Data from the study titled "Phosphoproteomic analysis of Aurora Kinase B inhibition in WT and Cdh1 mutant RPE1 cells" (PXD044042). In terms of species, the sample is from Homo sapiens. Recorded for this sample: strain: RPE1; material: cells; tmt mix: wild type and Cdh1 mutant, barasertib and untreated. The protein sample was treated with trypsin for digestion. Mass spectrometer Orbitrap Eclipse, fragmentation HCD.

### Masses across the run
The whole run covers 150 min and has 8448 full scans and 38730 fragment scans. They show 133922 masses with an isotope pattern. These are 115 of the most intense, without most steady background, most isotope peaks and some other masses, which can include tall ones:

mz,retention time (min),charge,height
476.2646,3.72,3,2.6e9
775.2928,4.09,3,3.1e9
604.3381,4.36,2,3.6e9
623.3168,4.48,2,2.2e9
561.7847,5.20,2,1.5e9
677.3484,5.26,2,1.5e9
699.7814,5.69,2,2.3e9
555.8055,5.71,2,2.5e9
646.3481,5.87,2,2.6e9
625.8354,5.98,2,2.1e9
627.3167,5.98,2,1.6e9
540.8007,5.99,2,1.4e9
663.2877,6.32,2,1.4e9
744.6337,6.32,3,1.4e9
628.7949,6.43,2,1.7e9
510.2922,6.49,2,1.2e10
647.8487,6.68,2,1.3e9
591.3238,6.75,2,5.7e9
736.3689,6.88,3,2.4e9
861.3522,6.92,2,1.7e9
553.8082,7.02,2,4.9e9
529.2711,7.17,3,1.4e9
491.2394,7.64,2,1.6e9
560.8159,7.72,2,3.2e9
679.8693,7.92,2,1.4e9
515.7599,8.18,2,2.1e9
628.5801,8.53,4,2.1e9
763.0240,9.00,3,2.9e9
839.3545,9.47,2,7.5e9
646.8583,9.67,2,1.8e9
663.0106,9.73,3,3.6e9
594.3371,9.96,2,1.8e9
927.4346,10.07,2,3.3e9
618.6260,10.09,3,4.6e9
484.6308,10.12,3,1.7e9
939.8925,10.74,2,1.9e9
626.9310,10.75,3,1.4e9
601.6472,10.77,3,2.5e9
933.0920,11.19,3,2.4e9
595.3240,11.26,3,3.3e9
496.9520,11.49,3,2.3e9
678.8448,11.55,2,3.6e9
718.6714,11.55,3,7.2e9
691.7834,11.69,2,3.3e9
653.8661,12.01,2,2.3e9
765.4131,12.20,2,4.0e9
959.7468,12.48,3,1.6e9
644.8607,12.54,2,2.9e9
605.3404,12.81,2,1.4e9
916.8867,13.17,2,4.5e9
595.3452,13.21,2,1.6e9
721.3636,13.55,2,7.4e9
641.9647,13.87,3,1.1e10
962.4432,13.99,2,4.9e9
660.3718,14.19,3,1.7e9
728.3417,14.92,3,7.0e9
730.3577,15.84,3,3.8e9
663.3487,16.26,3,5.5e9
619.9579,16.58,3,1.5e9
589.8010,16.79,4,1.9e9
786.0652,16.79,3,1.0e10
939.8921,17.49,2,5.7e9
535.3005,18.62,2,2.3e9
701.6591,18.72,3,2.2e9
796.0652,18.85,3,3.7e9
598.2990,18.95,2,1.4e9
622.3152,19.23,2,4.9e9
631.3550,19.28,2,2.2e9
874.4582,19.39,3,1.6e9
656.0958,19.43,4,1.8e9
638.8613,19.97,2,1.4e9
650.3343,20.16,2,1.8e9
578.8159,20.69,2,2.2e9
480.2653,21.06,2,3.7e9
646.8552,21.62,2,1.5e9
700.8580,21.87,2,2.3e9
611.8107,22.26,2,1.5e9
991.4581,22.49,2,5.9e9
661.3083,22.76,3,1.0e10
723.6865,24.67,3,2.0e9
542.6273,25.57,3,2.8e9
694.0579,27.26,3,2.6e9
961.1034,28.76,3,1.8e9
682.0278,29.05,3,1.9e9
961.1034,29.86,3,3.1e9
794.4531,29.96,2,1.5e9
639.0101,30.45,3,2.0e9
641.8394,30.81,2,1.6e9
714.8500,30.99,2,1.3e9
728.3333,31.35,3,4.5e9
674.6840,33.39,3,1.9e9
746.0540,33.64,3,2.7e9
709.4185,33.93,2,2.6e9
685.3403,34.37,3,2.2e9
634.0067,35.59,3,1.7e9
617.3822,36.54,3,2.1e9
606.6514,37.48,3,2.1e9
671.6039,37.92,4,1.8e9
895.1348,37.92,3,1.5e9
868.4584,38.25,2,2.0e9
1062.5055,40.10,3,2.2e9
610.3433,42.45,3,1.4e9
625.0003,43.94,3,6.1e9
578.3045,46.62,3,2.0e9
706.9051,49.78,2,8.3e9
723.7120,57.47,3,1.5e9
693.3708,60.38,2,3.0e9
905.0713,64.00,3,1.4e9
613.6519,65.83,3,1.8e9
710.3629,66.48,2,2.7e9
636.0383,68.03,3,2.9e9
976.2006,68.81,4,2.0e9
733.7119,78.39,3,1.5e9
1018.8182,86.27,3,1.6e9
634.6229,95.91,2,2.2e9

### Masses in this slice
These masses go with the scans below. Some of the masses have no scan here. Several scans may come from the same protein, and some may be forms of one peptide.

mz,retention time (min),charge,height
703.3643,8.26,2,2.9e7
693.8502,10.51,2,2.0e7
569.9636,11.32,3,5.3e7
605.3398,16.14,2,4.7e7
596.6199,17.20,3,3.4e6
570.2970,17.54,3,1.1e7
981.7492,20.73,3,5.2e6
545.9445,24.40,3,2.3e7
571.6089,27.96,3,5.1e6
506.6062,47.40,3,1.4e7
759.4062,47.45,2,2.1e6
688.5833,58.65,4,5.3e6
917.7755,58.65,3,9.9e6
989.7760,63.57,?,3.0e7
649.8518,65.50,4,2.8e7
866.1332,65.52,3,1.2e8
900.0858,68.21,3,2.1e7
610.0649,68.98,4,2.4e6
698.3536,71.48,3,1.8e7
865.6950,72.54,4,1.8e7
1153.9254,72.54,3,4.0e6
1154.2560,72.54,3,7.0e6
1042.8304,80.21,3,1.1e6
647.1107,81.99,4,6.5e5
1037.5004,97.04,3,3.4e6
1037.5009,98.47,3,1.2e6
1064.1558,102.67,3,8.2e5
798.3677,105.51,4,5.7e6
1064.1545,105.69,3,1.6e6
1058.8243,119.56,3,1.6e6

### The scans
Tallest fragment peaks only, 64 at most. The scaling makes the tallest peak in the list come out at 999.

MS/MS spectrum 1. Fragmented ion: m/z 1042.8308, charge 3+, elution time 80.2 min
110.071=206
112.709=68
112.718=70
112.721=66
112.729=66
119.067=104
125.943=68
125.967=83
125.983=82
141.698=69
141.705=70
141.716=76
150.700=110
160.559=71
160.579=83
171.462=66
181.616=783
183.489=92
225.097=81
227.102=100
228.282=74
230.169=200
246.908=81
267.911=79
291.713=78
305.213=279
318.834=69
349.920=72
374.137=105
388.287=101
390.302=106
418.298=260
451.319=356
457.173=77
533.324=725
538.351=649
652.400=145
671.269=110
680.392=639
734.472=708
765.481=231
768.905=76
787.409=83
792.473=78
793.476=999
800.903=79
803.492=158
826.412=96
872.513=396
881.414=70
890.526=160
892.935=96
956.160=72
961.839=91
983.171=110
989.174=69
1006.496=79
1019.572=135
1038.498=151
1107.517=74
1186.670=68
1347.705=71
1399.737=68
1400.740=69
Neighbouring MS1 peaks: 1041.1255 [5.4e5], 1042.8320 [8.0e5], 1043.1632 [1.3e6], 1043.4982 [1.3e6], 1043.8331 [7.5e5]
Labelled peaks: y1 +K(tmtpro) at 451.319; y2 +S at 538.351; y4 +PV at 734.472; b1 +(tmtpro)-L at 418.298; b2 +D at 533.324; b3 +F at 680.392; b4 +L at 793.476; b5 +P at 890.526; b6 +E at 1019.572; y5-H3PO4 at 803.492; b5-H2O at 872.513; a1 at 390.302; a3 at 652.400; a4 at 765.481; int PE at 227.102; int PEM(ox) at 374.137; imm(H) at 110.071; intact tag at 305.213
Putative peptide: (tmtpro)-LDFLPEM(ox)M(ox)VDHC(cam)SLNSS(ph)PVSK(tmtpro)
How sure: 90%
Protein: Isoform 4 of CUGBP Elav-like family member 1 (CELF1, Q92879-4)

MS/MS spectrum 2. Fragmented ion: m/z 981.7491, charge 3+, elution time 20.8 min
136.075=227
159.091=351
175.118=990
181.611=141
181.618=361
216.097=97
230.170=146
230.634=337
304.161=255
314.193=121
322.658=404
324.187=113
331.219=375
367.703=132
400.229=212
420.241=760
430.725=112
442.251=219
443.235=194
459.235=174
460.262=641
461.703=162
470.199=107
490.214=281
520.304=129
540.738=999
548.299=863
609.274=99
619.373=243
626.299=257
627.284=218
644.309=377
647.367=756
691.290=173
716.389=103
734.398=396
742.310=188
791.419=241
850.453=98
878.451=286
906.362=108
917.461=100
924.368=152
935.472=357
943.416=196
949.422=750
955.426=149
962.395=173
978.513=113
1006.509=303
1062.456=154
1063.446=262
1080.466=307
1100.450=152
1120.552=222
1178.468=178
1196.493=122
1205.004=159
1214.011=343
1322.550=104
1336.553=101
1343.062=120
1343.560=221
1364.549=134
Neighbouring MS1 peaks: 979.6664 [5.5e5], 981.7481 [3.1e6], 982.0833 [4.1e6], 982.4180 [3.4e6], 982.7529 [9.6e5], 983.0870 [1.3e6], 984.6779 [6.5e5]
Labelled peaks: y1 +R at 175.118; y2 +R at 331.219; y3 +E at 460.262; y3++ at 230.634; b1 +(tmtpro)-D at 420.241; b2 +Q at 548.299; b3 +V at 647.367; b4 +S at 734.398; b5 +G at 791.419; b6 +S at 878.451; b7 +G at 935.472; b8 +A at 1006.509; b9 +N at 1120.552; y2-NH3 at 314.193; y3-H2O at 442.251; y3-NH3 at 443.235; y5-H3PO4 at 644.309; y5-H3PO4++ at 322.658; y7-H3PO4++ at 461.703; y8-H3PO4++ at 490.214; y9-H3PO4 at 1080.466; y9-H3PO4++ at 540.738; y11-H3PO4++ at 691.290; b4-H2O at 716.389; b7-H2O at 917.461; a2 at 520.304; a3 at 619.373; a6 at 850.453; a8 at 978.513; int NT at 216.097; imm(Y) at 136.075; imm(W) at 159.091
Putative peptide: (tmtpro)-DQVSGSGANNTEWDTGYDS(ph)DERR
How sure: 99%
Protein: Fibroblast growth factor receptor substrate 2 (FRS2, Q8WU20)

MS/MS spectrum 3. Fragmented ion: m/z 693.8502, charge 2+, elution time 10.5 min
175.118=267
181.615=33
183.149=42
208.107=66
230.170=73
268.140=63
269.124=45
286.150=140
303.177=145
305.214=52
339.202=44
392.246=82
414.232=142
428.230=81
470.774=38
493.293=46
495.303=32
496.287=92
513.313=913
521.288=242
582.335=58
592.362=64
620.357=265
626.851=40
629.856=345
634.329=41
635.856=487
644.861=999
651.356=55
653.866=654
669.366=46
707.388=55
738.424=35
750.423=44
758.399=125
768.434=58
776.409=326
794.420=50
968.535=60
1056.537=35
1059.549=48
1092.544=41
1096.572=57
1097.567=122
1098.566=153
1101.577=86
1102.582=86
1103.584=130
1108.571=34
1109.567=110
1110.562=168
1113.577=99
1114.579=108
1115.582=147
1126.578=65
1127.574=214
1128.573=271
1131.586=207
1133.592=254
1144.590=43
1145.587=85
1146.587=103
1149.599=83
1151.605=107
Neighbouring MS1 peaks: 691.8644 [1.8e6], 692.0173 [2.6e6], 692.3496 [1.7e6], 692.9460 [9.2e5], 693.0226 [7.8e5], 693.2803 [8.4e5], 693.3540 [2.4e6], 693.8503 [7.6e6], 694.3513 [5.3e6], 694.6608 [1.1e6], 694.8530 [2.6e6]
Labelled peaks: y1 +R at 175.118; y2 +Q at 303.177; y4 +PI at 513.313; b1 +(tmtpro)-S at 392.246; b2 +E at 521.288; b3 +V at 620.357; b4 +S at 707.388; y2-NH3 at 286.150; y4-H2O at 495.303; y4-NH3 at 496.287; y5-H3PO4 at 582.335; y6-H3PO4 at 669.366; y7-H3PO4 at 768.434; b5-H3PO4 at 776.409; a2 at 493.293; a3 at 592.362; p-H3PO4++ at 644.861; int PIQ at 339.202; intact tag at 305.214
Putative peptide: (tmtpro)-SEVSS(ph)PIQR
How sure: 99%
Protein: Pleckstrin homology domain-containing family A member 5 (PLEKHA5, Q9HAU0)

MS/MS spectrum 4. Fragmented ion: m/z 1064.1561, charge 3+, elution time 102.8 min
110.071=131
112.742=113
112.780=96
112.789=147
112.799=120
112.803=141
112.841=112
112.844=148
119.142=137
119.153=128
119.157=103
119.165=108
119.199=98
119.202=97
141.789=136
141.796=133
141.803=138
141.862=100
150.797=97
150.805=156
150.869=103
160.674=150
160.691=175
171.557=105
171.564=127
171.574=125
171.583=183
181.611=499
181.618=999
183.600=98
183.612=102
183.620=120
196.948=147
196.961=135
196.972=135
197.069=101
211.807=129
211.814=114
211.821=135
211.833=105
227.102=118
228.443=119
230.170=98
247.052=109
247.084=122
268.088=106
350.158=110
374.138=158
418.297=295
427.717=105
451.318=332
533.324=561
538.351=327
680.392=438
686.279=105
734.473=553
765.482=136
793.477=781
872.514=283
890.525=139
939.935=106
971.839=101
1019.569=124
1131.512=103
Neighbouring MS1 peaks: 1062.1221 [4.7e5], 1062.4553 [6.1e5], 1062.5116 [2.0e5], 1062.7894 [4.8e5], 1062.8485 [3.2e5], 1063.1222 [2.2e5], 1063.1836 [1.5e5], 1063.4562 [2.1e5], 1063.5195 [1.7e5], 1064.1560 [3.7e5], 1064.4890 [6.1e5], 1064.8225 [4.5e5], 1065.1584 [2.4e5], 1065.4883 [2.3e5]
Labelled peaks: y1 +K(tmtpro) at 451.318; y2 +S at 538.351; y4 +PV at 734.473; b1 +(tmtpro)-L at 418.297; b2 +D at 533.324; b3 +F at 680.392; b4 +L at 793.477; b5 +P at 890.525; b6 +E at 1019.569; b5-H2O at 872.514; a4 at 765.482; int PEM(ox) at 374.138; imm(H) at 110.071
Putative peptide: (tmtpro)-LDFLPEM(ox)MVDHC(cam)SLNS(ph)S(ph)PVSK(tmtpro)
How sure: 40%
Also possible: (tmtpro)-LDFLPEM(ox)MVDHC(cam)S(ph)LNSS(ph)PVSK(tmtpro) - 30%; (tmtpro)-LDFLPEMM(ox)VDHC(cam)S(ph)LNS(ph)SPVSK(tmtpro) - 10%; (tmtpro)-LDFLPEM(ox)MVDHC(cam)S(ph)LNS(ph)SPVSK(tmtpro) - 5%
The peaks do not settle the modification site.
Protein: Isoform 4 of CUGBP Elav-like family member 1 (CELF1, Q92879-4)

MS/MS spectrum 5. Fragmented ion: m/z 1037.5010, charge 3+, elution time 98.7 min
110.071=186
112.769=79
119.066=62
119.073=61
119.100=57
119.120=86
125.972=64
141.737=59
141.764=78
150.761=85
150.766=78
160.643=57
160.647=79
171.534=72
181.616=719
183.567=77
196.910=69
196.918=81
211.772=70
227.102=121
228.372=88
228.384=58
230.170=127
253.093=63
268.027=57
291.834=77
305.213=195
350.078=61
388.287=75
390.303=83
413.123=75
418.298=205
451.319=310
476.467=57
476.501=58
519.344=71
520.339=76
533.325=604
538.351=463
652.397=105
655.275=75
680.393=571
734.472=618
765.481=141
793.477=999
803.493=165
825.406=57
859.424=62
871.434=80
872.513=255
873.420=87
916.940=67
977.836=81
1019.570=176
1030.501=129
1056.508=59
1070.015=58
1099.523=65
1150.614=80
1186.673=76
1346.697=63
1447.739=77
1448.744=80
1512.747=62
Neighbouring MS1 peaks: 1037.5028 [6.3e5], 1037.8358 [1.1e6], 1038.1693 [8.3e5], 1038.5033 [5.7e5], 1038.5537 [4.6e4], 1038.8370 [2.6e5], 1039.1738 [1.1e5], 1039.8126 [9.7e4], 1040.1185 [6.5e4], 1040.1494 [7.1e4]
Compared with scan 1, the neutral mass is about 15.99 Da lighter. Shared peaks include that scan's b1, b2, b3, b4, b6, y1, y2 and y4.
Labelled peaks: y1 +K(tmtpro) at 451.319; y2 +S at 538.351; y4 +PV at 734.472; b1 +(tmtpro)-L at 418.298; b2 +D at 533.325; b3 +F at 680.393; b4 +L at 793.477; b6 +PE at 1019.570; b7 +M at 1150.614; y2-H2O at 520.339; y5-H3PO4 at 803.493; b5-H2O at 872.513; b10-CH4SO at 1447.739; a1 at 390.303; a3 at 652.397; a4 at 765.481; int PE at 227.102; int DH at 253.093; int DHC(cam) at 413.123; imm(H) at 110.071; intact tag at 305.213; b10-CH4SO isotope at 1448.744
Putative peptide: (tmtpro)-LDFLPEMM(ox)VDHC(cam)SLNSS(ph)PVSK(tmtpro)
How sure: 90%
Protein: Isoform 4 of CUGBP Elav-like family member 1 (CELF1, Q92879-4)

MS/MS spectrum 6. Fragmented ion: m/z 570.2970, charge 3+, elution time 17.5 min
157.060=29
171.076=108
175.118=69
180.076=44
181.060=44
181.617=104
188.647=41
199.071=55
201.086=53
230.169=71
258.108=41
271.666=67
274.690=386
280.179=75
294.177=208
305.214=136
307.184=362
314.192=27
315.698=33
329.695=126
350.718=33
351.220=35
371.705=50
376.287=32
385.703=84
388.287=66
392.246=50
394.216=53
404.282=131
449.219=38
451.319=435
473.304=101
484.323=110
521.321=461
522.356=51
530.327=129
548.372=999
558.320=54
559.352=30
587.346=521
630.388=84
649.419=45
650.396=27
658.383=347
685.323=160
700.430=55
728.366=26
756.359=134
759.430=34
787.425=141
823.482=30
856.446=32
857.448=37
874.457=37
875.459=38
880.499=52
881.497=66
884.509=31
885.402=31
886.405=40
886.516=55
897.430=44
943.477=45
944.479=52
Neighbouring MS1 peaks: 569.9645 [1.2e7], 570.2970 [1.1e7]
Labelled peaks: y1 +K(tmtpro) at 451.319; y2 +P at 548.372; y2++ at 274.690; y3 +T at 649.419; y5 +SS at 823.482; b1 +(tmtpro)-V at 404.282; b3 +S(ph)N at 685.323; b4 +A at 756.359; b5 +E at 885.402; b2-H3PO4 at 473.304; b3-H3PO4 at 587.346; b4-H3PO4 at 658.383; b5-H3PO4 at 787.425; b6-H3PO4 at 874.457; a1 at 376.287; a4 at 728.366; int AE at 201.086; intact tag at 305.214; b6-H3PO4 isotope at 875.459; b5 isotope at 886.405
Putative peptide: (tmtpro)-VS(ph)NAESSTPK(tmtpro) with an M+1 precursor
How sure: 99%
Protein: Fibroblast growth factor receptor substrate 2 (FRS2, Q8WU20)

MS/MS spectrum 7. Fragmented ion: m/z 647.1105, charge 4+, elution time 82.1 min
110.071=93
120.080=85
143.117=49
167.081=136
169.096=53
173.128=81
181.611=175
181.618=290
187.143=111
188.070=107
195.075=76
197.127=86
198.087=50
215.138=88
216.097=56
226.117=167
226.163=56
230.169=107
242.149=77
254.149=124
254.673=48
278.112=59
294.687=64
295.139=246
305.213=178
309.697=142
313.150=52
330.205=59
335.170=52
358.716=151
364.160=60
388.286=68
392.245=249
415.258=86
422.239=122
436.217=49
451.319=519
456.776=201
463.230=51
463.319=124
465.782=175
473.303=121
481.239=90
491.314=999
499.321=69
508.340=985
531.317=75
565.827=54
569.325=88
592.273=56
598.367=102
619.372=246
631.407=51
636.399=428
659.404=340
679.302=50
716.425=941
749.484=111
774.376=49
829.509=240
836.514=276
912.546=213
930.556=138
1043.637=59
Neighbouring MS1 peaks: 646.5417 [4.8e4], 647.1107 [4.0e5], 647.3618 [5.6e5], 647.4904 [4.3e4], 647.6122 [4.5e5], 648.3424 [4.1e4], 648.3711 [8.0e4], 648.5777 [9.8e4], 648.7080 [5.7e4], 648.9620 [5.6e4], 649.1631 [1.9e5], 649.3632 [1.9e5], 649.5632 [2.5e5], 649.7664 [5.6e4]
Labelled peaks: y1 +K(tmtpro) at 451.319; y1++ at 226.163; y2 +G at 508.340; y2++ at 254.673; y3 +Q at 636.399; y4 +L at 749.484; y5 +S at 836.514; y7++ +PQ at 531.317; b1 +(tmtpro)-S at 392.245; b2 +V at 491.314; b4 +PA at 659.404; b5 +G at 716.425; b6 +L at 829.509; b7 +T at 930.556; b8 +L at 1043.637; y3-NH3 at 619.372; y8-H3PO4++ at 565.827; b2-H2O at 473.303; b7-H2O at 912.546; a2 at 463.319; a4 at 631.407; int PA at 169.096; int LT-CO at 187.143; int VP at 197.127; int QS-H2O at 198.087; int LT at 215.138; int QS at 216.097; int PQ at 226.117; int LQ at 242.149; int PQS-H2O at 295.139; int PQS at 313.150; intact tag at 305.213
Putative peptide: (tmtpro)-SVPAGLTLQSVS(ph)PQSLQGK(tmtpro)
How sure: 95%
Also possible: (tmtpro)-SVPAGLTLQS(ph)VSPQSLQGK(tmtpro) - 5%
The peaks do not settle the modification site.
Protein: Pleckstrin homology domain-containing family A member 5 (PLEKHA5, Q9HAU0)

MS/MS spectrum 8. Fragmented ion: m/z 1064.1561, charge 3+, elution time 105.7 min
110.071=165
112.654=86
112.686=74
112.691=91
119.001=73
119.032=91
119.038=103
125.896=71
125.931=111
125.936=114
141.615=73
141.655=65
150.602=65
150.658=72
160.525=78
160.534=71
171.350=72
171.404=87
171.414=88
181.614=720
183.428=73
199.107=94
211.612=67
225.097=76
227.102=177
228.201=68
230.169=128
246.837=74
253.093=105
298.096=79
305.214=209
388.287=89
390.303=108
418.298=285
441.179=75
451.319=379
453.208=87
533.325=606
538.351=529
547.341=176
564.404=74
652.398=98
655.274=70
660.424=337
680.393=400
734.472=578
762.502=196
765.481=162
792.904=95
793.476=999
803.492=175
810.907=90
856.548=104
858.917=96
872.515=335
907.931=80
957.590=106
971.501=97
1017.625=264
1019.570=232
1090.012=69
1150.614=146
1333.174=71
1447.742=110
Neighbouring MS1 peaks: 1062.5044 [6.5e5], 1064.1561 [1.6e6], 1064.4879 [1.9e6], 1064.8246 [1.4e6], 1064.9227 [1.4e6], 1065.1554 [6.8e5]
Against scan 1, the neutral mass is about 63.98 Da heavier. Recurring here: that scan's b1, b2, b3, b4, b6, y1, y2 and y4.
Labelled peaks: y1 +K(tmtpro) at 451.319; y2 +S at 538.351; y4 +PV at 734.472; b1 +(tmtpro)-L at 418.298; b2 +D at 533.325; b3 +F at 680.393; b4 +L at 793.476; b6 +PE at 1019.570; b7 +M at 1150.614; y5-H3PO4 at 803.492; b5-H2O at 872.515; b10-CH4SO at 1447.742; a1 at 390.303; a3 at 652.398; a4 at 765.481; int PE-CO at 199.107; int DH-CO at 225.097; int PE at 227.102; int DH at 253.093; int HC(cam) at 298.096; imm(H) at 110.071; intact tag at 305.214
Putative peptide: (tmtpro)-LDFLPEMM(ox)VDHC(cam)SLNS(ph)S(ph)PVSK(tmtpro)
How sure: 60%
Also possible: (tmtpro)-LDFLPEMM(ox)VDHC(cam)S(ph)LNSS(ph)PVSK(tmtpro) - 40%
The peaks do not settle the modification site.
Protein: Isoform 4 of CUGBP Elav-like family member 1 (CELF1, Q92879-4)

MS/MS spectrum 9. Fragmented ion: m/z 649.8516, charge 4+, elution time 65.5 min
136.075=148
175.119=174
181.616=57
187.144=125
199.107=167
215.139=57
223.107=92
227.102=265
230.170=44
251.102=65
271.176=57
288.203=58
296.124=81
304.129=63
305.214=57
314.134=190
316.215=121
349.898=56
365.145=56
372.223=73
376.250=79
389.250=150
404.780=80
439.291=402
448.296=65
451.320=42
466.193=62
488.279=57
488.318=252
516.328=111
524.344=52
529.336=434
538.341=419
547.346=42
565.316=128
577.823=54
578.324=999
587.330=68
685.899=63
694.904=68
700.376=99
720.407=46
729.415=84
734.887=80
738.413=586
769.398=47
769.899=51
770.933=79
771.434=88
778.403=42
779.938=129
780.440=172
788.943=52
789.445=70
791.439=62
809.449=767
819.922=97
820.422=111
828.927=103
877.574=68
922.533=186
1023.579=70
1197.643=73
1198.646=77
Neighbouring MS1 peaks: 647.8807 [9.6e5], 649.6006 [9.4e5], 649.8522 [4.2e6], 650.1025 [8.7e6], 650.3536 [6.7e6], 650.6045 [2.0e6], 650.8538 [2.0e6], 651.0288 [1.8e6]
Labelled peaks: y1 +R at 175.119; y2 +L at 288.203; y3 +T at 389.250; y4 +V at 488.318; y6 +SY at 738.413; y7 +A at 809.449; y8 +I at 922.533; y9 +T at 1023.579; y11 +SS at 1197.643; b1 +(tmtpro)-A at 376.250; b2++ +K(tmtpro) at 404.780; b3++ +S(ph) at 488.279; b5++ +PT at 587.330; b7++ +PE at 700.376; y2-NH3 at 271.176; y3-NH3 at 372.223; y6-H2O at 720.407; y7-H2O at 791.439; b3-H3PO4 at 877.574; b3-H3PO4++ at 439.291; b5-H3PO4++ at 538.341; b5-H2O++ at 578.324; b8-H3PO4++ at 694.904; b8-H2O++ at 734.887; b9-H2O++ at 778.403; b10-H3PO4++ at 788.943; b10-H2O++ at 828.927; int TI-CO at 187.144; int PT at 199.107; int TI at 215.139; int SY-CO at 223.107; int PE at 227.102; int SY at 251.102; int PES-H2O at 296.124; int PES at 314.134; imm(Y) at 136.075; intact tag at 305.214; b10-H3PO4++ isotope at 789.445; y11 isotope at 1198.646
Putative peptide: (tmtpro)-AK(tmtpro)S(ph)PTPESSTIASYVTLR
How sure: 95%
Protein: Pleckstrin homology domain-containing family A member 5 (PLEKHA5, Q9HAU0)

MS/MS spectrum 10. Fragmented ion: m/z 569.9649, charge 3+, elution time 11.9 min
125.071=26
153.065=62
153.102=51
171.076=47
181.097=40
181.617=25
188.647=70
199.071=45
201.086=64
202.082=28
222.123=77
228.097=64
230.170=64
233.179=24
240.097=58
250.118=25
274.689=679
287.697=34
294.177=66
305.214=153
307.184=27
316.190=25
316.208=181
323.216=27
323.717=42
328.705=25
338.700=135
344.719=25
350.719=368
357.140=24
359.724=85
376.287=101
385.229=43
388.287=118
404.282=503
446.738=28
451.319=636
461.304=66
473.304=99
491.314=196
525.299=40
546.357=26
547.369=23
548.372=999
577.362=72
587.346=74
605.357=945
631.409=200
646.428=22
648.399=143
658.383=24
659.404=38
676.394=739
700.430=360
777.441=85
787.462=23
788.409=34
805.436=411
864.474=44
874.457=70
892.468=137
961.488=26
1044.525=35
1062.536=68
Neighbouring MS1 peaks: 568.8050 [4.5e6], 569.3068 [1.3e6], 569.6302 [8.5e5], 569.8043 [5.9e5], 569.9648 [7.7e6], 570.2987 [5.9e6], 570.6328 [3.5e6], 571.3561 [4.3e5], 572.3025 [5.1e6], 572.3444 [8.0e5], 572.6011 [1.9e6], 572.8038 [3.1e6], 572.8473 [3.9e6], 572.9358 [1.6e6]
Labelled peaks: y1 +K(tmtpro) at 451.319; y2 +P at 548.372; y2++ at 274.689; b1 +(tmtpro)-V at 404.282; b2 +S at 491.314; b3 +N at 605.357; b4 +A at 676.394; b5 +E at 805.436; b6 +S at 892.468; y3-H3PO4 at 631.409; y3-H3PO4++ at 316.208; y4-H3PO4++ at 359.724; b2-H2O at 473.304; b3-H2O at 587.346; b4-H2O at 658.383; b5-NH3 at 788.409; b6-H2O at 874.457; b7-H2O at 961.488; b8-H3PO4 at 1062.536; a1 at 376.287; a3 at 577.362; a4 at 648.399; a5 at 777.441; a6 at 864.474; int AE at 201.086; int SN at 202.082; intact tag at 305.214
Putative peptide: (tmtpro)-VSNAESST(ph)PK(tmtpro)
How sure: 99%
Protein: Fibroblast growth factor receptor substrate 2 (FRS2, Q8WU20)

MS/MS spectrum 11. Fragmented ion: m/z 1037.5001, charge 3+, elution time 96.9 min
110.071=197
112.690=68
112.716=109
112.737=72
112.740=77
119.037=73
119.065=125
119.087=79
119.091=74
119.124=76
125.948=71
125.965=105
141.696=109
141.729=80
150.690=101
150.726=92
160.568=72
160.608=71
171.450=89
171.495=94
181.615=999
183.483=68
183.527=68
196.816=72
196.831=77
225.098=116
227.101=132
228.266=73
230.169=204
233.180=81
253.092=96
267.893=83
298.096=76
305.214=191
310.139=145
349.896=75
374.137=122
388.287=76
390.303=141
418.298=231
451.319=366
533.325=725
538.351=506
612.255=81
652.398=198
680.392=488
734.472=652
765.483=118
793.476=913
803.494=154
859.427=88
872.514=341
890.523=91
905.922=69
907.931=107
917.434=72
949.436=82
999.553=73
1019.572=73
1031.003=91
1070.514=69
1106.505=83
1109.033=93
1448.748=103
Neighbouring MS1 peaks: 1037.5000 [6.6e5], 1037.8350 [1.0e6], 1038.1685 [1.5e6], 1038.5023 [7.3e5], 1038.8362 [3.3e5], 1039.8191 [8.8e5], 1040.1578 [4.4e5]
The same precursor as scan 5, but 2 min earlier. A modification may sit on another residue here, which would move the fragments between the two sites. The peaks in common include scan 5's b1, b2, b3, b4, b6, y1, y2 and y4.
Labelled peaks: y1 +K(tmtpro) at 451.319; y2 +S at 538.351; y4 +PV at 734.472; b1 +(tmtpro)-L at 418.298; b2 +D at 533.325; b3 +F at 680.392; b4 +L at 793.476; b5 +P at 890.523; b6 +E at 1019.572; y5-H3PO4 at 803.494; b5-H2O at 872.514; a1 at 390.303; a3 at 652.398; a4 at 765.483; int DH-CO at 225.098; int PE at 227.101; int DH at 253.092; int HC(cam) at 298.096; int PEM(ox) at 374.137; imm(H) at 110.071; intact tag at 305.214
Putative peptide: (tmtpro)-LDFLPEM(ox)MVDHC(cam)SLNSS(ph)PVSK(tmtpro)
How sure: 90%
Protein: Isoform 4 of CUGBP Elav-like family member 1 (CELF1, Q92879-4)

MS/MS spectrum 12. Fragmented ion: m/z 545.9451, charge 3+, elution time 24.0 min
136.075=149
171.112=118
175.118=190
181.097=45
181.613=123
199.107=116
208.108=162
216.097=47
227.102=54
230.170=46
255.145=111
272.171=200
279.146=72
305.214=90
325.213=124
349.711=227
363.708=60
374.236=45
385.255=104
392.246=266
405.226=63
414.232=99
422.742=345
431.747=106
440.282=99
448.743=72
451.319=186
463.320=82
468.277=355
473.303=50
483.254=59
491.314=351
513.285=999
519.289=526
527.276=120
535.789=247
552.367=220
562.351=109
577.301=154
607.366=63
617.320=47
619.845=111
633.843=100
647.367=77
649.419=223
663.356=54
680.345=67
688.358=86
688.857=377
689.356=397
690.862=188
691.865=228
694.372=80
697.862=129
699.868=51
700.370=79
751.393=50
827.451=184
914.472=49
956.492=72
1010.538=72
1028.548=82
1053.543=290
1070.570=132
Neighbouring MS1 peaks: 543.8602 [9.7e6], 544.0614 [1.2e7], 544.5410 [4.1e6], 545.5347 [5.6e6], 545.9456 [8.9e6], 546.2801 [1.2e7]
Labelled peaks: y1 +R at 175.118; y2 +P at 272.171; y3 +L at 385.255; b1 +(tmtpro)-Y at 468.277; b3 +PE at 694.372; b4 +G at 751.393; y2-NH3 at 255.145; y7-H3PO4++ at 422.742; b7-H3PO4++ at 577.301; b8-H3PO4++ at 633.843; a1 at 440.282; p-H3PO4+++ at 513.285; imm(Y) at 136.075; intact tag at 305.214
Putative peptide: (tmtpro)-YPEGYRT(ph)LPR
How sure: 99%
Protein: Pleckstrin homology domain-containing family A member 5 (PLEKHA5, Q9HAU0)

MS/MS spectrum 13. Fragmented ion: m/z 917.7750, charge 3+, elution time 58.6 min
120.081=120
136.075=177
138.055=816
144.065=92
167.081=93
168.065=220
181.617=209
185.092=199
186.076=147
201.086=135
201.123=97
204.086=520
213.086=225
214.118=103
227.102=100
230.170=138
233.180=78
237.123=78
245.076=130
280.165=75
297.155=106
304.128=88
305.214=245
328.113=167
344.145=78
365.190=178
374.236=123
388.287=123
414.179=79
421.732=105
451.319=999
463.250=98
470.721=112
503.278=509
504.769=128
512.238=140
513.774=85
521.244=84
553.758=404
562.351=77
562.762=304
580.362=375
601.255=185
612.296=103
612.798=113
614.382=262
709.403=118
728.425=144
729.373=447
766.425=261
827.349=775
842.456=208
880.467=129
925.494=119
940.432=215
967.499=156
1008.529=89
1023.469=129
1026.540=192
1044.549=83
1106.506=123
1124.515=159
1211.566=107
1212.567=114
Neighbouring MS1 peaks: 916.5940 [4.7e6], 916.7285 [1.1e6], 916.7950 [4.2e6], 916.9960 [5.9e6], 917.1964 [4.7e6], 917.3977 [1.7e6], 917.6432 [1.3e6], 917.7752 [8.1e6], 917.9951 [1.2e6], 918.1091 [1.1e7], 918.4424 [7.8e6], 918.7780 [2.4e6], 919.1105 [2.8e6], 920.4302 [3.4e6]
Labelled peaks: y1 +K(tmtpro) at 451.319; y2 +E at 580.362; y3 +E at 709.403; y4 +G at 766.425; y5 +N at 880.467; y6 +S at 967.499; y8 +DE at 1211.566; b2 +(tmtpro)-S(ph)E at 601.255; b4 +PE at 827.349; b5 +L at 940.432; y2-H2O at 562.351; b2-H3PO4 at 503.278; b4-H3PO4 at 729.373; b5-H3PO4 at 842.456; b6-H2O at 1023.469; b7-H3PO4 at 1044.549; b7-H2O at 1124.515; int EVD at 344.145; intact tag at 305.214; y8 isotope at 1212.567
Putative peptide: (tmtpro)-S(ph)EPELTTVAEVDESNGEEK(tmtpro)
How sure: 99%
Protein: Pleckstrin homology domain-containing family A member 5 (PLEKHA5, Q9HAU0)

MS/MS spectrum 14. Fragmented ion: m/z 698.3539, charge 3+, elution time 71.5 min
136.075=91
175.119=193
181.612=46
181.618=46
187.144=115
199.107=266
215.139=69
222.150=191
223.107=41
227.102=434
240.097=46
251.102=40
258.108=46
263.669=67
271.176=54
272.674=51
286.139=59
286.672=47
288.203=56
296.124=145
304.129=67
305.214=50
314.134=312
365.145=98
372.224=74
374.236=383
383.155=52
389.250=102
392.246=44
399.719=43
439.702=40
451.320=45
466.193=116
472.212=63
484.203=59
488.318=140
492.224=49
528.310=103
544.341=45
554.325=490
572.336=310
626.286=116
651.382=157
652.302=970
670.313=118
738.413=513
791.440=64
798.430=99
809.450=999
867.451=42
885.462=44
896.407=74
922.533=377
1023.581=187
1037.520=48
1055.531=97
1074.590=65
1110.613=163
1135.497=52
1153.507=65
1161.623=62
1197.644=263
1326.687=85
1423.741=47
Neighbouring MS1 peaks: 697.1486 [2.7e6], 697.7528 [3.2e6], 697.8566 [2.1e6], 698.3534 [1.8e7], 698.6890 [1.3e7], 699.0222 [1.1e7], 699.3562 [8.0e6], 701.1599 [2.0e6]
Compared with scan 9, the neutral mass is about 503.34 Da lighter. Recurring here: that scan's y2, y3, y4, y6, y7, y8, y9 and y11.
Labelled peaks: y1 +R at 175.119; y2 +L at 288.203; y3 +T at 389.250; y4 +V at 488.318; y5 +Y at 651.382; y6 +S at 738.413; y7 +A at 809.450; y8 +I at 922.533; y9 +T at 1023.581; y10 +S at 1110.613; y11 +S at 1197.644; y12 +E at 1326.687; y13 +P at 1423.741; b1 +(tmtpro)-S(ph) at 472.212; b3 +PT at 670.313; b5 +PE at 896.407; y2-NH3 at 271.176; y3-NH3 at 372.224; y7-H2O at 791.440; b3-H3PO4 at 572.336; b3-H2O at 652.302; b5-H3PO4 at 798.430; b6-H3PO4 at 885.462; b8-H2O at 1153.507; int TI-CO at 187.144; int PT at 199.107; int TI at 215.139; int SY-CO at 223.107; int PE at 227.102; int SY at 251.102; int PES-H2O at 296.124; int PES at 314.134; imm(Y) at 136.075; intact tag at 305.214
Putative peptide: (tmtpro)-S(ph)PTPESSTIASYVTLR
How sure: 99%
Protein: Pleckstrin homology domain-containing family A member 5 (PLEKHA5, Q9HAU0)

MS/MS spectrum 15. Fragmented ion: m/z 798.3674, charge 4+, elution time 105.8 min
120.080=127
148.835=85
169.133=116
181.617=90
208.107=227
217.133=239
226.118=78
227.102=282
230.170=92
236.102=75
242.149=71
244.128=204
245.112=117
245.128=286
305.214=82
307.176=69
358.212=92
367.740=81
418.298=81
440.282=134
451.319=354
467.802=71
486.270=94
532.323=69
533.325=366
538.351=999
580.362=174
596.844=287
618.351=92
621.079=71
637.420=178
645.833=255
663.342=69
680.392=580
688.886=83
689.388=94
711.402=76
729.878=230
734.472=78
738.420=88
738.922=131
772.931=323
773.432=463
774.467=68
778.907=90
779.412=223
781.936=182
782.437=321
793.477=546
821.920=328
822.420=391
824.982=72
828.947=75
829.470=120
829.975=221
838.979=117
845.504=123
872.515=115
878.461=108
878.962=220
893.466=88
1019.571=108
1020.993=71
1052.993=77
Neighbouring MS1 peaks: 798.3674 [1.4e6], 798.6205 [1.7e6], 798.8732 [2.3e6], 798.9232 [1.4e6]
Labelled peaks: y1 +K(tmtpro) at 451.319; y2 +S at 538.351; y3 +V at 637.420; y4 +P at 734.472; y4++ at 367.740; b1 +(tmtpro)-L at 418.298; b2 +D at 533.325; b3 +F at 680.392; b4 +L at 793.477; b6 +PE at 1019.571; b5-H2O at 872.515; b15-H3PO4++ at 1052.993; int FLP at 358.212; imm(F) at 120.080; intact tag at 305.214
Putative peptide: (tmtpro)-LDFLPEMM(ox)VDHC(cam)S(ph)LNSS(ph)PVSK(tmtpro)
How sure: 45%
Also possible: (tmtpro)-LDFLPEMM(ox)VDHC(cam)SLNS(ph)S(ph)PVSK(tmtpro) - 25%; (tmtpro)-LDFLPEMM(ox)VDHC(cam)S(ph)LNS(ph)SPVSK(tmtpro) - 15%; (tmtpro)-LDFLPEM(ox)MVDHC(cam)S(ph)LNS(ph)SPVSK(tmtpro) - 15%
The peaks do not settle the modification site.
Protein: Isoform 4 of CUGBP Elav-like family member 1 (CELF1, Q92879-4)

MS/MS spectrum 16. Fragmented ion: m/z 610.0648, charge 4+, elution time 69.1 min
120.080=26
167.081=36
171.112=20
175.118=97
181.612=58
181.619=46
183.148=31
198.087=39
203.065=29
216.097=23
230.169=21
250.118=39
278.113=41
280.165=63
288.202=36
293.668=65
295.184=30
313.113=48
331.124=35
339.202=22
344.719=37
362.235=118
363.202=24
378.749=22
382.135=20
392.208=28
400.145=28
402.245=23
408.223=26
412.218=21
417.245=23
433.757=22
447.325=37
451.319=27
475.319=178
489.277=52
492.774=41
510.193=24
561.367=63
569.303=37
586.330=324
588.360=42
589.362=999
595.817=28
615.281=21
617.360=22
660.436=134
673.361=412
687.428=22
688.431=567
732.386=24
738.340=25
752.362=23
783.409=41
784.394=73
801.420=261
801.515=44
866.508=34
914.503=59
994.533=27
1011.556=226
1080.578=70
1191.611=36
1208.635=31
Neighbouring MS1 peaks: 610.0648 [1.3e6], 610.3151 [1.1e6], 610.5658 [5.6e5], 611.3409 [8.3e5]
Labelled peaks: y1 +R at 175.118; y2 +L at 288.202; y3 +N at 402.245; y4 +S at 489.277; y5 +P at 586.330; y5++ at 293.668; y6 +S at 673.361; y7 +Q at 801.420; y8 +L at 914.503; y9 +P at 1011.556; b1 +(tmtpro)-G at 362.235; b2 +L at 475.319; b3 +N at 589.362; b4 +V at 688.431; b5 +I at 801.515; y5-NH3 at 569.303; y7-H2O at 783.409; y7-NH3 at 784.394; y7-H2O++ at 392.208; y9-NH3 at 994.533; y10-H3PO4 at 1080.578; y11-H3PO4 at 1208.635; a2 at 447.325; a3 at 561.367; a4 at 660.436; int IG at 171.112; int QS-H2O at 198.087; int SD at 203.065; int QS at 216.097; int SDQ-H2O at 313.113; int SDQ at 331.124; int PLQ at 339.202; int PSNL at 412.218
Putative peptide: (tmtpro)-GLNVIGASDQS(ph)PLQSPSNLR
How sure: 95%
Protein: Pleckstrin homology domain-containing family A member 5 (PLEKHA5, Q9HAU0)

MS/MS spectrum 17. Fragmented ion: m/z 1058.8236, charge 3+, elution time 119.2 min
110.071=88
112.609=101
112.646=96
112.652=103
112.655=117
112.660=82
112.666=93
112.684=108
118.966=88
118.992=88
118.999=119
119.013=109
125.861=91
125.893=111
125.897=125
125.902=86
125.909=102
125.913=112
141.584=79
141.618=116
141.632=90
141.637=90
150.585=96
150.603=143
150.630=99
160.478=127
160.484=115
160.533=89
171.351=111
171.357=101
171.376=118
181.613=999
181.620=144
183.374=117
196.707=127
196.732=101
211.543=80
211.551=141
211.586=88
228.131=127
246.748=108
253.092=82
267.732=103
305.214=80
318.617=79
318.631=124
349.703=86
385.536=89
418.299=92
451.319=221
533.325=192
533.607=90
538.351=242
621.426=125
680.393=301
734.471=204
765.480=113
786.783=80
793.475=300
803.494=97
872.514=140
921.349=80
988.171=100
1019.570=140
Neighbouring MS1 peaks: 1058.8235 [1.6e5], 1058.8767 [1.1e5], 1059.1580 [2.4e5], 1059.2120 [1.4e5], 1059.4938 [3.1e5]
Against scan 1, this peptide measures about 47.98 Da heavier. Shared peaks include that scan's b1, b2, b3, b4, b6, y1, y2 and y4.
Labelled peaks: y1 +K(tmtpro) at 451.319; y2 +S at 538.351; y4 +PV at 734.471; b1 +(tmtpro)-L at 418.299; b2 +D at 533.325; b3 +F at 680.393; b4 +L at 793.475; b6 +PE at 1019.570; y5-H3PO4 at 803.494; b5-H2O at 872.514; a4 at 765.480; imm(H) at 110.071; intact tag at 305.214
Putative peptide: (tmtpro)-LDFLPEMMVDHC(cam)SLNS(ph)S(ph)PVSK(tmtpro)
How sure: 50%
Also possible: (tmtpro)-LDFLPEMMVDHC(cam)S(ph)LNSS(ph)PVSK(tmtpro) - 35%
The peaks do not settle the modification site.
Protein: Isoform 4 of CUGBP Elav-like family member 1 (CELF1, Q92879-4)

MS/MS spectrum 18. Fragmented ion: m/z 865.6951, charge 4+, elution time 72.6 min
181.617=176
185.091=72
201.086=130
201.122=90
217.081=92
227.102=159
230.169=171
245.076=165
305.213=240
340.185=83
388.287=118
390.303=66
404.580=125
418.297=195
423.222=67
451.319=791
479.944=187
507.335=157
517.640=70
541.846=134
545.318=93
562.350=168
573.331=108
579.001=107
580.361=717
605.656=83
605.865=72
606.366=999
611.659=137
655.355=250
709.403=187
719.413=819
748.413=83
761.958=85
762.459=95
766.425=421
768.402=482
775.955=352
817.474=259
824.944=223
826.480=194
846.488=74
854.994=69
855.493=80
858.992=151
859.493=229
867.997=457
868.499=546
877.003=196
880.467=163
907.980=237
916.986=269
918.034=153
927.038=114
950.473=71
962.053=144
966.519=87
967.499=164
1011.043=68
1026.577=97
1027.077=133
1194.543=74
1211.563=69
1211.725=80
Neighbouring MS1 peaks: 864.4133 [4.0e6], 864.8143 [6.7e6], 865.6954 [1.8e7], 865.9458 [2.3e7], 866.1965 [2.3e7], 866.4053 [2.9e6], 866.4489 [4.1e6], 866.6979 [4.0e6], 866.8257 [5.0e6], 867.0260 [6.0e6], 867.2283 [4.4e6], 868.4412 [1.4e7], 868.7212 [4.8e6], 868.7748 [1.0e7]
Relative to scan 13, this peptide measures about 708.45 Da heavier. Shared peaks include that scan's y1, y2, y3, y4, y5, y6 and y8.
Labelled peaks: y1 +K(tmtpro) at 451.319; y2 +E at 580.361; y3 +E at 709.403; y4 +G at 766.425; y5 +N at 880.467; y6 +S at 967.499; y8 +DE at 1211.563; b1 +(tmtpro)-L at 418.297; b3++ +YK(tmtpro) at 507.335; b5++ +S(ph)E at 655.355; b7++ +PE at 768.402; b8++ +L at 824.944; b12++ at 1011.043; y2-H2O at 562.350; y4-H2O at 748.413; y6-NH3 at 950.473; y8-NH3 at 1194.543; b4-H3PO4++ at 541.846; b5-H3PO4 at 1211.725; b5-H3PO4++ at 606.366; b7-H3PO4++ at 719.413; b8-H3PO4++ at 775.955; b9-H3PO4++ at 826.480; b10-H3PO4++ at 877.003; b10-H2O++ at 916.986; b11-H2O++ at 966.519; b12-H3PO4++ at 962.053; b13-H3PO4++ at 1026.577; a1 at 390.303; int AE at 201.086; int TV at 201.122; int ES at 217.081; int EP at 227.102; int DE at 245.076; int PEL at 340.185; intact tag at 305.213; b13-H3PO4++ isotope at 1027.077
Putative peptide: (tmtpro)-LYK(tmtpro)S(ph)EPELTTVAEVDESNGEEK(tmtpro)
How sure: 99%
Protein: Pleckstrin homology domain-containing family A member 5 (PLEKHA5, Q9HAU0)

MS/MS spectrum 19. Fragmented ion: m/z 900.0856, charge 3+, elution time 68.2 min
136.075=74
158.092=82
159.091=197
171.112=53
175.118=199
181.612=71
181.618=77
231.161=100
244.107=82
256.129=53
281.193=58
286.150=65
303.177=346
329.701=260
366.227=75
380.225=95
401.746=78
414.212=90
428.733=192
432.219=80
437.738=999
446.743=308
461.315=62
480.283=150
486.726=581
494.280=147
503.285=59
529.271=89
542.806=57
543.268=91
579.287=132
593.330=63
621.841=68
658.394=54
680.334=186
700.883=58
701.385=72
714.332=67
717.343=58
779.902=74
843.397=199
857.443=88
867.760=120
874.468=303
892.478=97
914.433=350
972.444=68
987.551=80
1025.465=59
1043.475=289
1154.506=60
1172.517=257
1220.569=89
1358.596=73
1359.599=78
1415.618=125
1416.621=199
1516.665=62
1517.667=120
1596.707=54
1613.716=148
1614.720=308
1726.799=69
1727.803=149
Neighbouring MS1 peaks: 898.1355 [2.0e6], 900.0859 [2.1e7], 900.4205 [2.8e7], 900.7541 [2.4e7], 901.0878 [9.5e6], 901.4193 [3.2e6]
Labelled peaks: y1 +R at 175.118; y3 +GA at 303.177; y4 +E at 432.219; y5 +F at 579.287; y6 +T at 680.334; y7 +Y at 843.397; y8 +A at 914.433; y9 +E at 1043.475; y10 +E at 1172.517; y11 +W at 1358.596; y12 +G at 1415.618; y13 +T at 1516.665; y14 +P at 1613.716; y15 +L at 1726.799; b1 +(tmtpro)-R at 461.315; b1++ at 231.161; b5 at 972.444; b5++ at 486.726; b6++ +L at 543.268; y1-NH3 at 158.092; y3-NH3 at 286.150; y4-H2O at 414.212; y9-H2O at 1025.465; y10-H2O at 1154.506; b3-H3PO4 at 658.394; b3-H3PO4++ at 329.701; b4-H3PO4++ at 380.225; b5-H3PO4 at 874.468; b5-H3PO4++ at 437.738; b6-H3PO4 at 987.551; b6-H3PO4++ at 494.280; b7-H3PO4++ at 542.806; b8-H3PO4++ at 593.330; b9-H3PO4++ at 621.841; int GW at 244.107; int PTG at 256.129; imm(Y) at 136.075; imm(W) at 159.091; y11 isotope at 1359.599; y12 isotope at 1416.621
Putative peptide: (tmtpro)-RQS(ph)TDLPTGWEEAYTFEGAR
How sure: 98%
Protein: Pleckstrin homology domain-containing family A member 5 (PLEKHA5, Q9HAU0)

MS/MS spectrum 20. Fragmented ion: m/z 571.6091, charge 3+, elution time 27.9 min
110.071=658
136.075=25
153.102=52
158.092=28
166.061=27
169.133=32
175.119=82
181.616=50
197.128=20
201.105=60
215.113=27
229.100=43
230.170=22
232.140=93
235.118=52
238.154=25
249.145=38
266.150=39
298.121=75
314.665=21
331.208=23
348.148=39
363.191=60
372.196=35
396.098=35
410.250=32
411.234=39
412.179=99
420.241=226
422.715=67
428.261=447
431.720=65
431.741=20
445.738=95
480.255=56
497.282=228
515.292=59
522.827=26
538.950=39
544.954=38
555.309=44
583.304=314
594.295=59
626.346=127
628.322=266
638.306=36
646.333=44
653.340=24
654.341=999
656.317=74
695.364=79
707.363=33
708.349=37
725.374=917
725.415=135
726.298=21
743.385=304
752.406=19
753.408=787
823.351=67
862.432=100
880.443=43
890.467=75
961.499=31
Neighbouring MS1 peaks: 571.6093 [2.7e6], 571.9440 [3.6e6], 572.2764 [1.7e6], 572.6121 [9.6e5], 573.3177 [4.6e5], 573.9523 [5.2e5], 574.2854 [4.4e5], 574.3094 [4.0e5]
Labelled peaks: y1 +R at 175.119; y2 +G at 232.140; y3 +V at 331.208; y4 +P at 428.261; y6 +MS(ph) at 726.298; y7 +P at 823.351; y7++ at 412.179; b1 +(tmtpro)-D at 420.241; b2 +Y at 583.304; b3 +A at 654.341; b4 +V at 753.408; b5 +H at 890.467; b5++ at 445.738; y1-NH3 at 158.092; y2-NH3 at 215.113; y4-H2O at 410.250; y4-NH3 at 411.234; y5-H3PO4 at 497.282; y5-H3PO4++ at 249.145; y6-H3PO4 at 628.322; y6-H3PO4++ at 314.665; y7-H3PO4 at 725.374; y7-H3PO4++ at 363.191; y8-H3PO4 at 862.432; y8-H3PO4++ at 431.720; y9-H3PO4 at 961.499; b8-H3PO4++ at 594.295; a2 at 555.309; a3 at 626.346; a4 at 725.415; p-H3PO4+++ at 538.950; int PV-CO at 169.133; int PV at 197.128; int PM-CO at 201.105; int PM at 229.100; int HP at 235.118; int PMS(ph) at 396.098; imm(H) at 110.071; imm(Y) at 136.075
Putative peptide: (tmtpro)-DYAVHPMS(ph)PVGR
How sure: 99%
Protein: Pleckstrin homology domain-containing family A member 5 (PLEKHA5, Q9HAU0)

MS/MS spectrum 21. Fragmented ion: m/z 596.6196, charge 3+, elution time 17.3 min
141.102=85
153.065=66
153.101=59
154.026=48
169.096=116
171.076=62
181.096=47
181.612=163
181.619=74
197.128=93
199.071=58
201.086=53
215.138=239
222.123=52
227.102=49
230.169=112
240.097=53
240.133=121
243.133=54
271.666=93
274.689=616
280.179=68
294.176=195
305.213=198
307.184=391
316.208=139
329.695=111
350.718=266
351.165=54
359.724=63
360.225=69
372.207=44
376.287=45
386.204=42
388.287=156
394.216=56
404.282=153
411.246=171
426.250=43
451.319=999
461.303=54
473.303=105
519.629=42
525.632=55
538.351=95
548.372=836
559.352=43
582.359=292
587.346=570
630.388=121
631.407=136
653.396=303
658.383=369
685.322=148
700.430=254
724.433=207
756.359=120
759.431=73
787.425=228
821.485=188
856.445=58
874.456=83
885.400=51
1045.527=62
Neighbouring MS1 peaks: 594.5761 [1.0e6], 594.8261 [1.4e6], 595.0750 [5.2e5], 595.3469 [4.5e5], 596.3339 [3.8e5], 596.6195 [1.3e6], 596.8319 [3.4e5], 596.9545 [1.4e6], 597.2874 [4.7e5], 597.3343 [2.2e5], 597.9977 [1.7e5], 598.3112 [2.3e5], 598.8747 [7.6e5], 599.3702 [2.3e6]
Relative to scan 10, the neutral mass is about 79.96 Da heavier. Recurring here: scan 10's b1, y1, y2 and y2++. Moved by the same mass: scan 10's b3 to 685.322, b4 to 756.359, b5 to 885.400.
Labelled peaks: y1 +K(tmtpro) at 451.319; y2 +P at 548.372; y2++ at 274.689; b1 +(tmtpro)-V at 404.282; b3 +S(ph)N at 685.322; b4 +A at 756.359; b5 +E at 885.400; y3-H3PO4 at 631.407; y3-H3PO4++ at 316.208; y4-H3PO4++ at 359.724; b2-H3PO4 at 473.303; b3-H3PO4 at 587.346; b4-H3PO4 at 658.383; b5-H3PO4 at 787.425; b6-H3PO4 at 874.456; a1 at 376.287; int AE at 201.086; intact tag at 305.213
Putative peptide: (tmtpro)-VS(ph)NAESST(ph)PK(tmtpro)
How sure: 98%
Protein: Fibroblast growth factor receptor substrate 2 (FRS2, Q8WU20)

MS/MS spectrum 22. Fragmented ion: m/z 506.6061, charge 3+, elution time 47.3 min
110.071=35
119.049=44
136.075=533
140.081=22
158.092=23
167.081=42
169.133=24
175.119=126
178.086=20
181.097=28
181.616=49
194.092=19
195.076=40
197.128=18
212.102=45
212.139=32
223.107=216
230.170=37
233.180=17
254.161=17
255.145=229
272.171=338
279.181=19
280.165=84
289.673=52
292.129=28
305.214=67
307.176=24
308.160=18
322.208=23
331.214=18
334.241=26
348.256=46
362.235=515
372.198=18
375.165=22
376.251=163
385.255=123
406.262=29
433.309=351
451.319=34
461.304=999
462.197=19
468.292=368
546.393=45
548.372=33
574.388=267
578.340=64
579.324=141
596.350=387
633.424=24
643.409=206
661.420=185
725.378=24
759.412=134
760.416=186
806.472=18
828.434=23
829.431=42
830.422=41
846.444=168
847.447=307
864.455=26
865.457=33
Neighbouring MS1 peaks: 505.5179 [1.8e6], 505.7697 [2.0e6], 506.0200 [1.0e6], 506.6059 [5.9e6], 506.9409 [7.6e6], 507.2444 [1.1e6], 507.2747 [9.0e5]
Labelled peaks: y1 +R at 175.119; y2 +P at 272.171; y3 +L at 385.255; b1 +(tmtpro)-G at 362.235; b2 +V at 461.304; b3 +I at 574.388; b4 +S at 661.420; y1-NH3 at 158.092; y2-H2O at 254.161; y2-NH3 at 255.145; y4-H3PO4 at 468.292; y5-H3PO4 at 596.350; y6-H3PO4 at 759.412; y7-H3PO4 at 846.444; b4-H2O at 643.409; b5-H2O at 806.472; a1 at 334.241; a2 at 433.309; a3 at 546.393; a4 at 633.424; int YQ at 292.129; imm(Y) at 136.075; intact tag at 305.214
Putative peptide: (tmtpro)-GVISYQT(ph)LPR
How sure: 99%
Protein: Pleckstrin homology domain-containing family A member 5 (PLEKHA5, Q9HAU0)

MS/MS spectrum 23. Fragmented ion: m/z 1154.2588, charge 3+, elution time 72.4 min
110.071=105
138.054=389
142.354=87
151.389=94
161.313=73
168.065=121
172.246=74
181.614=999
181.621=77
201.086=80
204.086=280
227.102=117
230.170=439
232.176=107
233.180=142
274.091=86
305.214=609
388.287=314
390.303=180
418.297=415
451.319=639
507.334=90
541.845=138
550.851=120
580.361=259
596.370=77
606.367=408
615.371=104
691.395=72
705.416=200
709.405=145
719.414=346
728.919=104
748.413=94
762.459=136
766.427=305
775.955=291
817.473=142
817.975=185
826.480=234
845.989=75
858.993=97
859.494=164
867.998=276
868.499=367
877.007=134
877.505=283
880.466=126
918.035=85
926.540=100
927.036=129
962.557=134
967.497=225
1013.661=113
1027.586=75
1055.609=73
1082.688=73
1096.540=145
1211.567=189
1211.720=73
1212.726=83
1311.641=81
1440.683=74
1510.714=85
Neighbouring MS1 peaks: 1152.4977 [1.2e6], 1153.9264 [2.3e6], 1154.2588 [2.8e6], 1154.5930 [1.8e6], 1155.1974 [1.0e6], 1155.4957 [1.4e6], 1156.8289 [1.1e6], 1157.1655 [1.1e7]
Labelled peaks: y1 +K(tmtpro) at 451.319; y2 +E at 580.361; y3 +E at 709.405; y4 +G at 766.427; y5 +N at 880.466; y6 +S at 967.497; y7 +E at 1096.540; y8 +D at 1211.567; y11 +AEV at 1510.714; b1 +(tmtpro)-L at 418.297; b3 +YK(tmtpro) at 1013.661; b3++ at 507.334; y3-H2O at 691.395; y4-H2O at 748.413; b4-H3PO4 at 1082.688; b4-H3PO4++ at 541.845; b5-H3PO4 at 1211.720; b5-H3PO4++ at 606.367; b7-H3PO4++ at 719.414; b8-H3PO4++ at 775.955; b9-H3PO4++ at 826.480; b10-H3PO4++ at 877.007; b11-H3PO4++ at 926.540; a1 at 390.303; int AE at 201.086; int EP at 227.102; int YK(tmtpro) at 596.370; intact tag at 305.214; b10-H3PO4++ isotope at 877.505; b11-H3PO4++ isotope at 927.036; b5-H3PO4 isotope at 1212.726
Putative peptide: (tmtpro)-LYK(tmtpro)S(ph)EPELTTVAEVDESNGEEK(tmtpro) with an M+1 precursor
How sure: 99%
Protein: Pleckstrin homology domain-containing family A member 5 (PLEKHA5, Q9HAU0)

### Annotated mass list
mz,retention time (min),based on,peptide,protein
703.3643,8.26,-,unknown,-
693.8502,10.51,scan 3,(tmtpro)-SEVSS(ph)PIQR,PLEKHA5
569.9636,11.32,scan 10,(tmtpro)-VSNAESST(ph)PK(tmtpro),FRS2
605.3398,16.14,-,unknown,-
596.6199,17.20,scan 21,(tmtpro)-VS(ph)NAESST(ph)PK(tmtpro),FRS2
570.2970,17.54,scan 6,(tmtpro)-VS(ph)NAESSTPK(tmtpro) with an M+1 precursor,FRS2
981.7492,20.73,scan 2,(tmtpro)-DQVSGSGANNTEWDTGYDS(ph)DERR,FRS2
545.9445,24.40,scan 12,(tmtpro)-YPEGYRT(ph)LPR,PLEKHA5
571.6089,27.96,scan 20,(tmtpro)-DYAVHPMS(ph)PVGR,PLEKHA5
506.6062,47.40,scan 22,(tmtpro)-GVISYQT(ph)LPR,PLEKHA5
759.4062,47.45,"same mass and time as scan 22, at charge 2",(tmtpro)-GVISYQT(ph)LPR,PLEKHA5
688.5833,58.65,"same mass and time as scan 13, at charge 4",(tmtpro)-S(ph)EPELTTVAEVDESNGEEK(tmtpro),PLEKHA5
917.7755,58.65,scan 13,(tmtpro)-S(ph)EPELTTVAEVDESNGEEK(tmtpro),PLEKHA5
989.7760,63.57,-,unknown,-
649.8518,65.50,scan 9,(tmtpro)-AK(tmtpro)S(ph)PTPESSTIASYVTLR,PLEKHA5
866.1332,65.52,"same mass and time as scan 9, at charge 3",(tmtpro)-AK(tmtpro)S(ph)PTPESSTIASYVTLR,PLEKHA5
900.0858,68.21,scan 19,(tmtpro)-RQS(ph)TDLPTGWEEAYTFEGAR,PLEKHA5
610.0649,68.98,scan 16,(tmtpro)-GLNVIGASDQS(ph)PLQSPSNLR,PLEKHA5
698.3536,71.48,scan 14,(tmtpro)-S(ph)PTPESSTIASYVTLR,PLEKHA5
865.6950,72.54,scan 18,(tmtpro)-LYK(tmtpro)S(ph)EPELTTVAEVDESNGEEK(tmtpro),PLEKHA5
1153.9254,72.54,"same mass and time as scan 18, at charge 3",(tmtpro)-LYK(tmtpro)S(ph)EPELTTVAEVDESNGEEK(tmtpro),PLEKHA5
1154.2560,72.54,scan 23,(tmtpro)-LYK(tmtpro)S(ph)EPELTTVAEVDESNGEEK(tmtpro) with an M+1 precursor,PLEKHA5
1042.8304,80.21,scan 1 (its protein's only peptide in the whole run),(tmtpro)-LDFLPEM(ox)M(ox)VDHC(cam)SLNSS(ph)PVSK(tmtpro),CELF1 (rests on one peptide)
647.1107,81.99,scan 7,(tmtpro)-SVPAGLTLQSVS(ph)PQSLQGK(tmtpro) (site uncertain),PLEKHA5
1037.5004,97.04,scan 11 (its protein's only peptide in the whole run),(tmtpro)-LDFLPEM(ox)MVDHC(cam)SLNSS(ph)PVSK(tmtpro),CELF1 (rests on one peptide)
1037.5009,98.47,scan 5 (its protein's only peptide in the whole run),(tmtpro)-LDFLPEMM(ox)VDHC(cam)SLNSS(ph)PVSK(tmtpro),CELF1 (rests on one peptide)
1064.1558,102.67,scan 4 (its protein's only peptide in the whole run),(tmtpro)-LDFLPEM(ox)MVDHC(cam)SLNS(ph)S(ph)PVSK(tmtpro) (site uncertain),CELF1 (rests on one peptide)
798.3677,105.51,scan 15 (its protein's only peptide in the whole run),(tmtpro)-LDFLPEMM(ox)VDHC(cam)S(ph)LNSS(ph)PVSK(tmtpro) (site uncertain),CELF1 (rests on one peptide)
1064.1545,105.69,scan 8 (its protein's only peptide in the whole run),(tmtpro)-LDFLPEMM(ox)VDHC(cam)SLNS(ph)S(ph)PVSK(tmtpro) (site uncertain),CELF1 (rests on one peptide)
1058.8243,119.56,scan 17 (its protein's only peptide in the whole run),(tmtpro)-LDFLPEMMVDHC(cam)SLNS(ph)S(ph)PVSK(tmtpro) (site uncertain),CELF1 (rests on one peptide)

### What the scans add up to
- Scans 2, 6, 10 and 21: 2 peptides of Fibroblast growth factor receptor substrate 2 (FRS2, Q8WU20). These scans cover residues 220-229 and 274-296 of its 508 residues.
- Scans 3, 7, 9, 12, 13, 14, 16, 18, 19, 20, 22 and 23: 11 peptides of Pleckstrin homology domain-containing family A member 5 (PLEKHA5, Q9HAU0). These scans cover residues 53-72, 133-144, 432-441, 454-463, 564-572, 596-614, 806-827, 853-870 and 923-942 of its 1116 residues.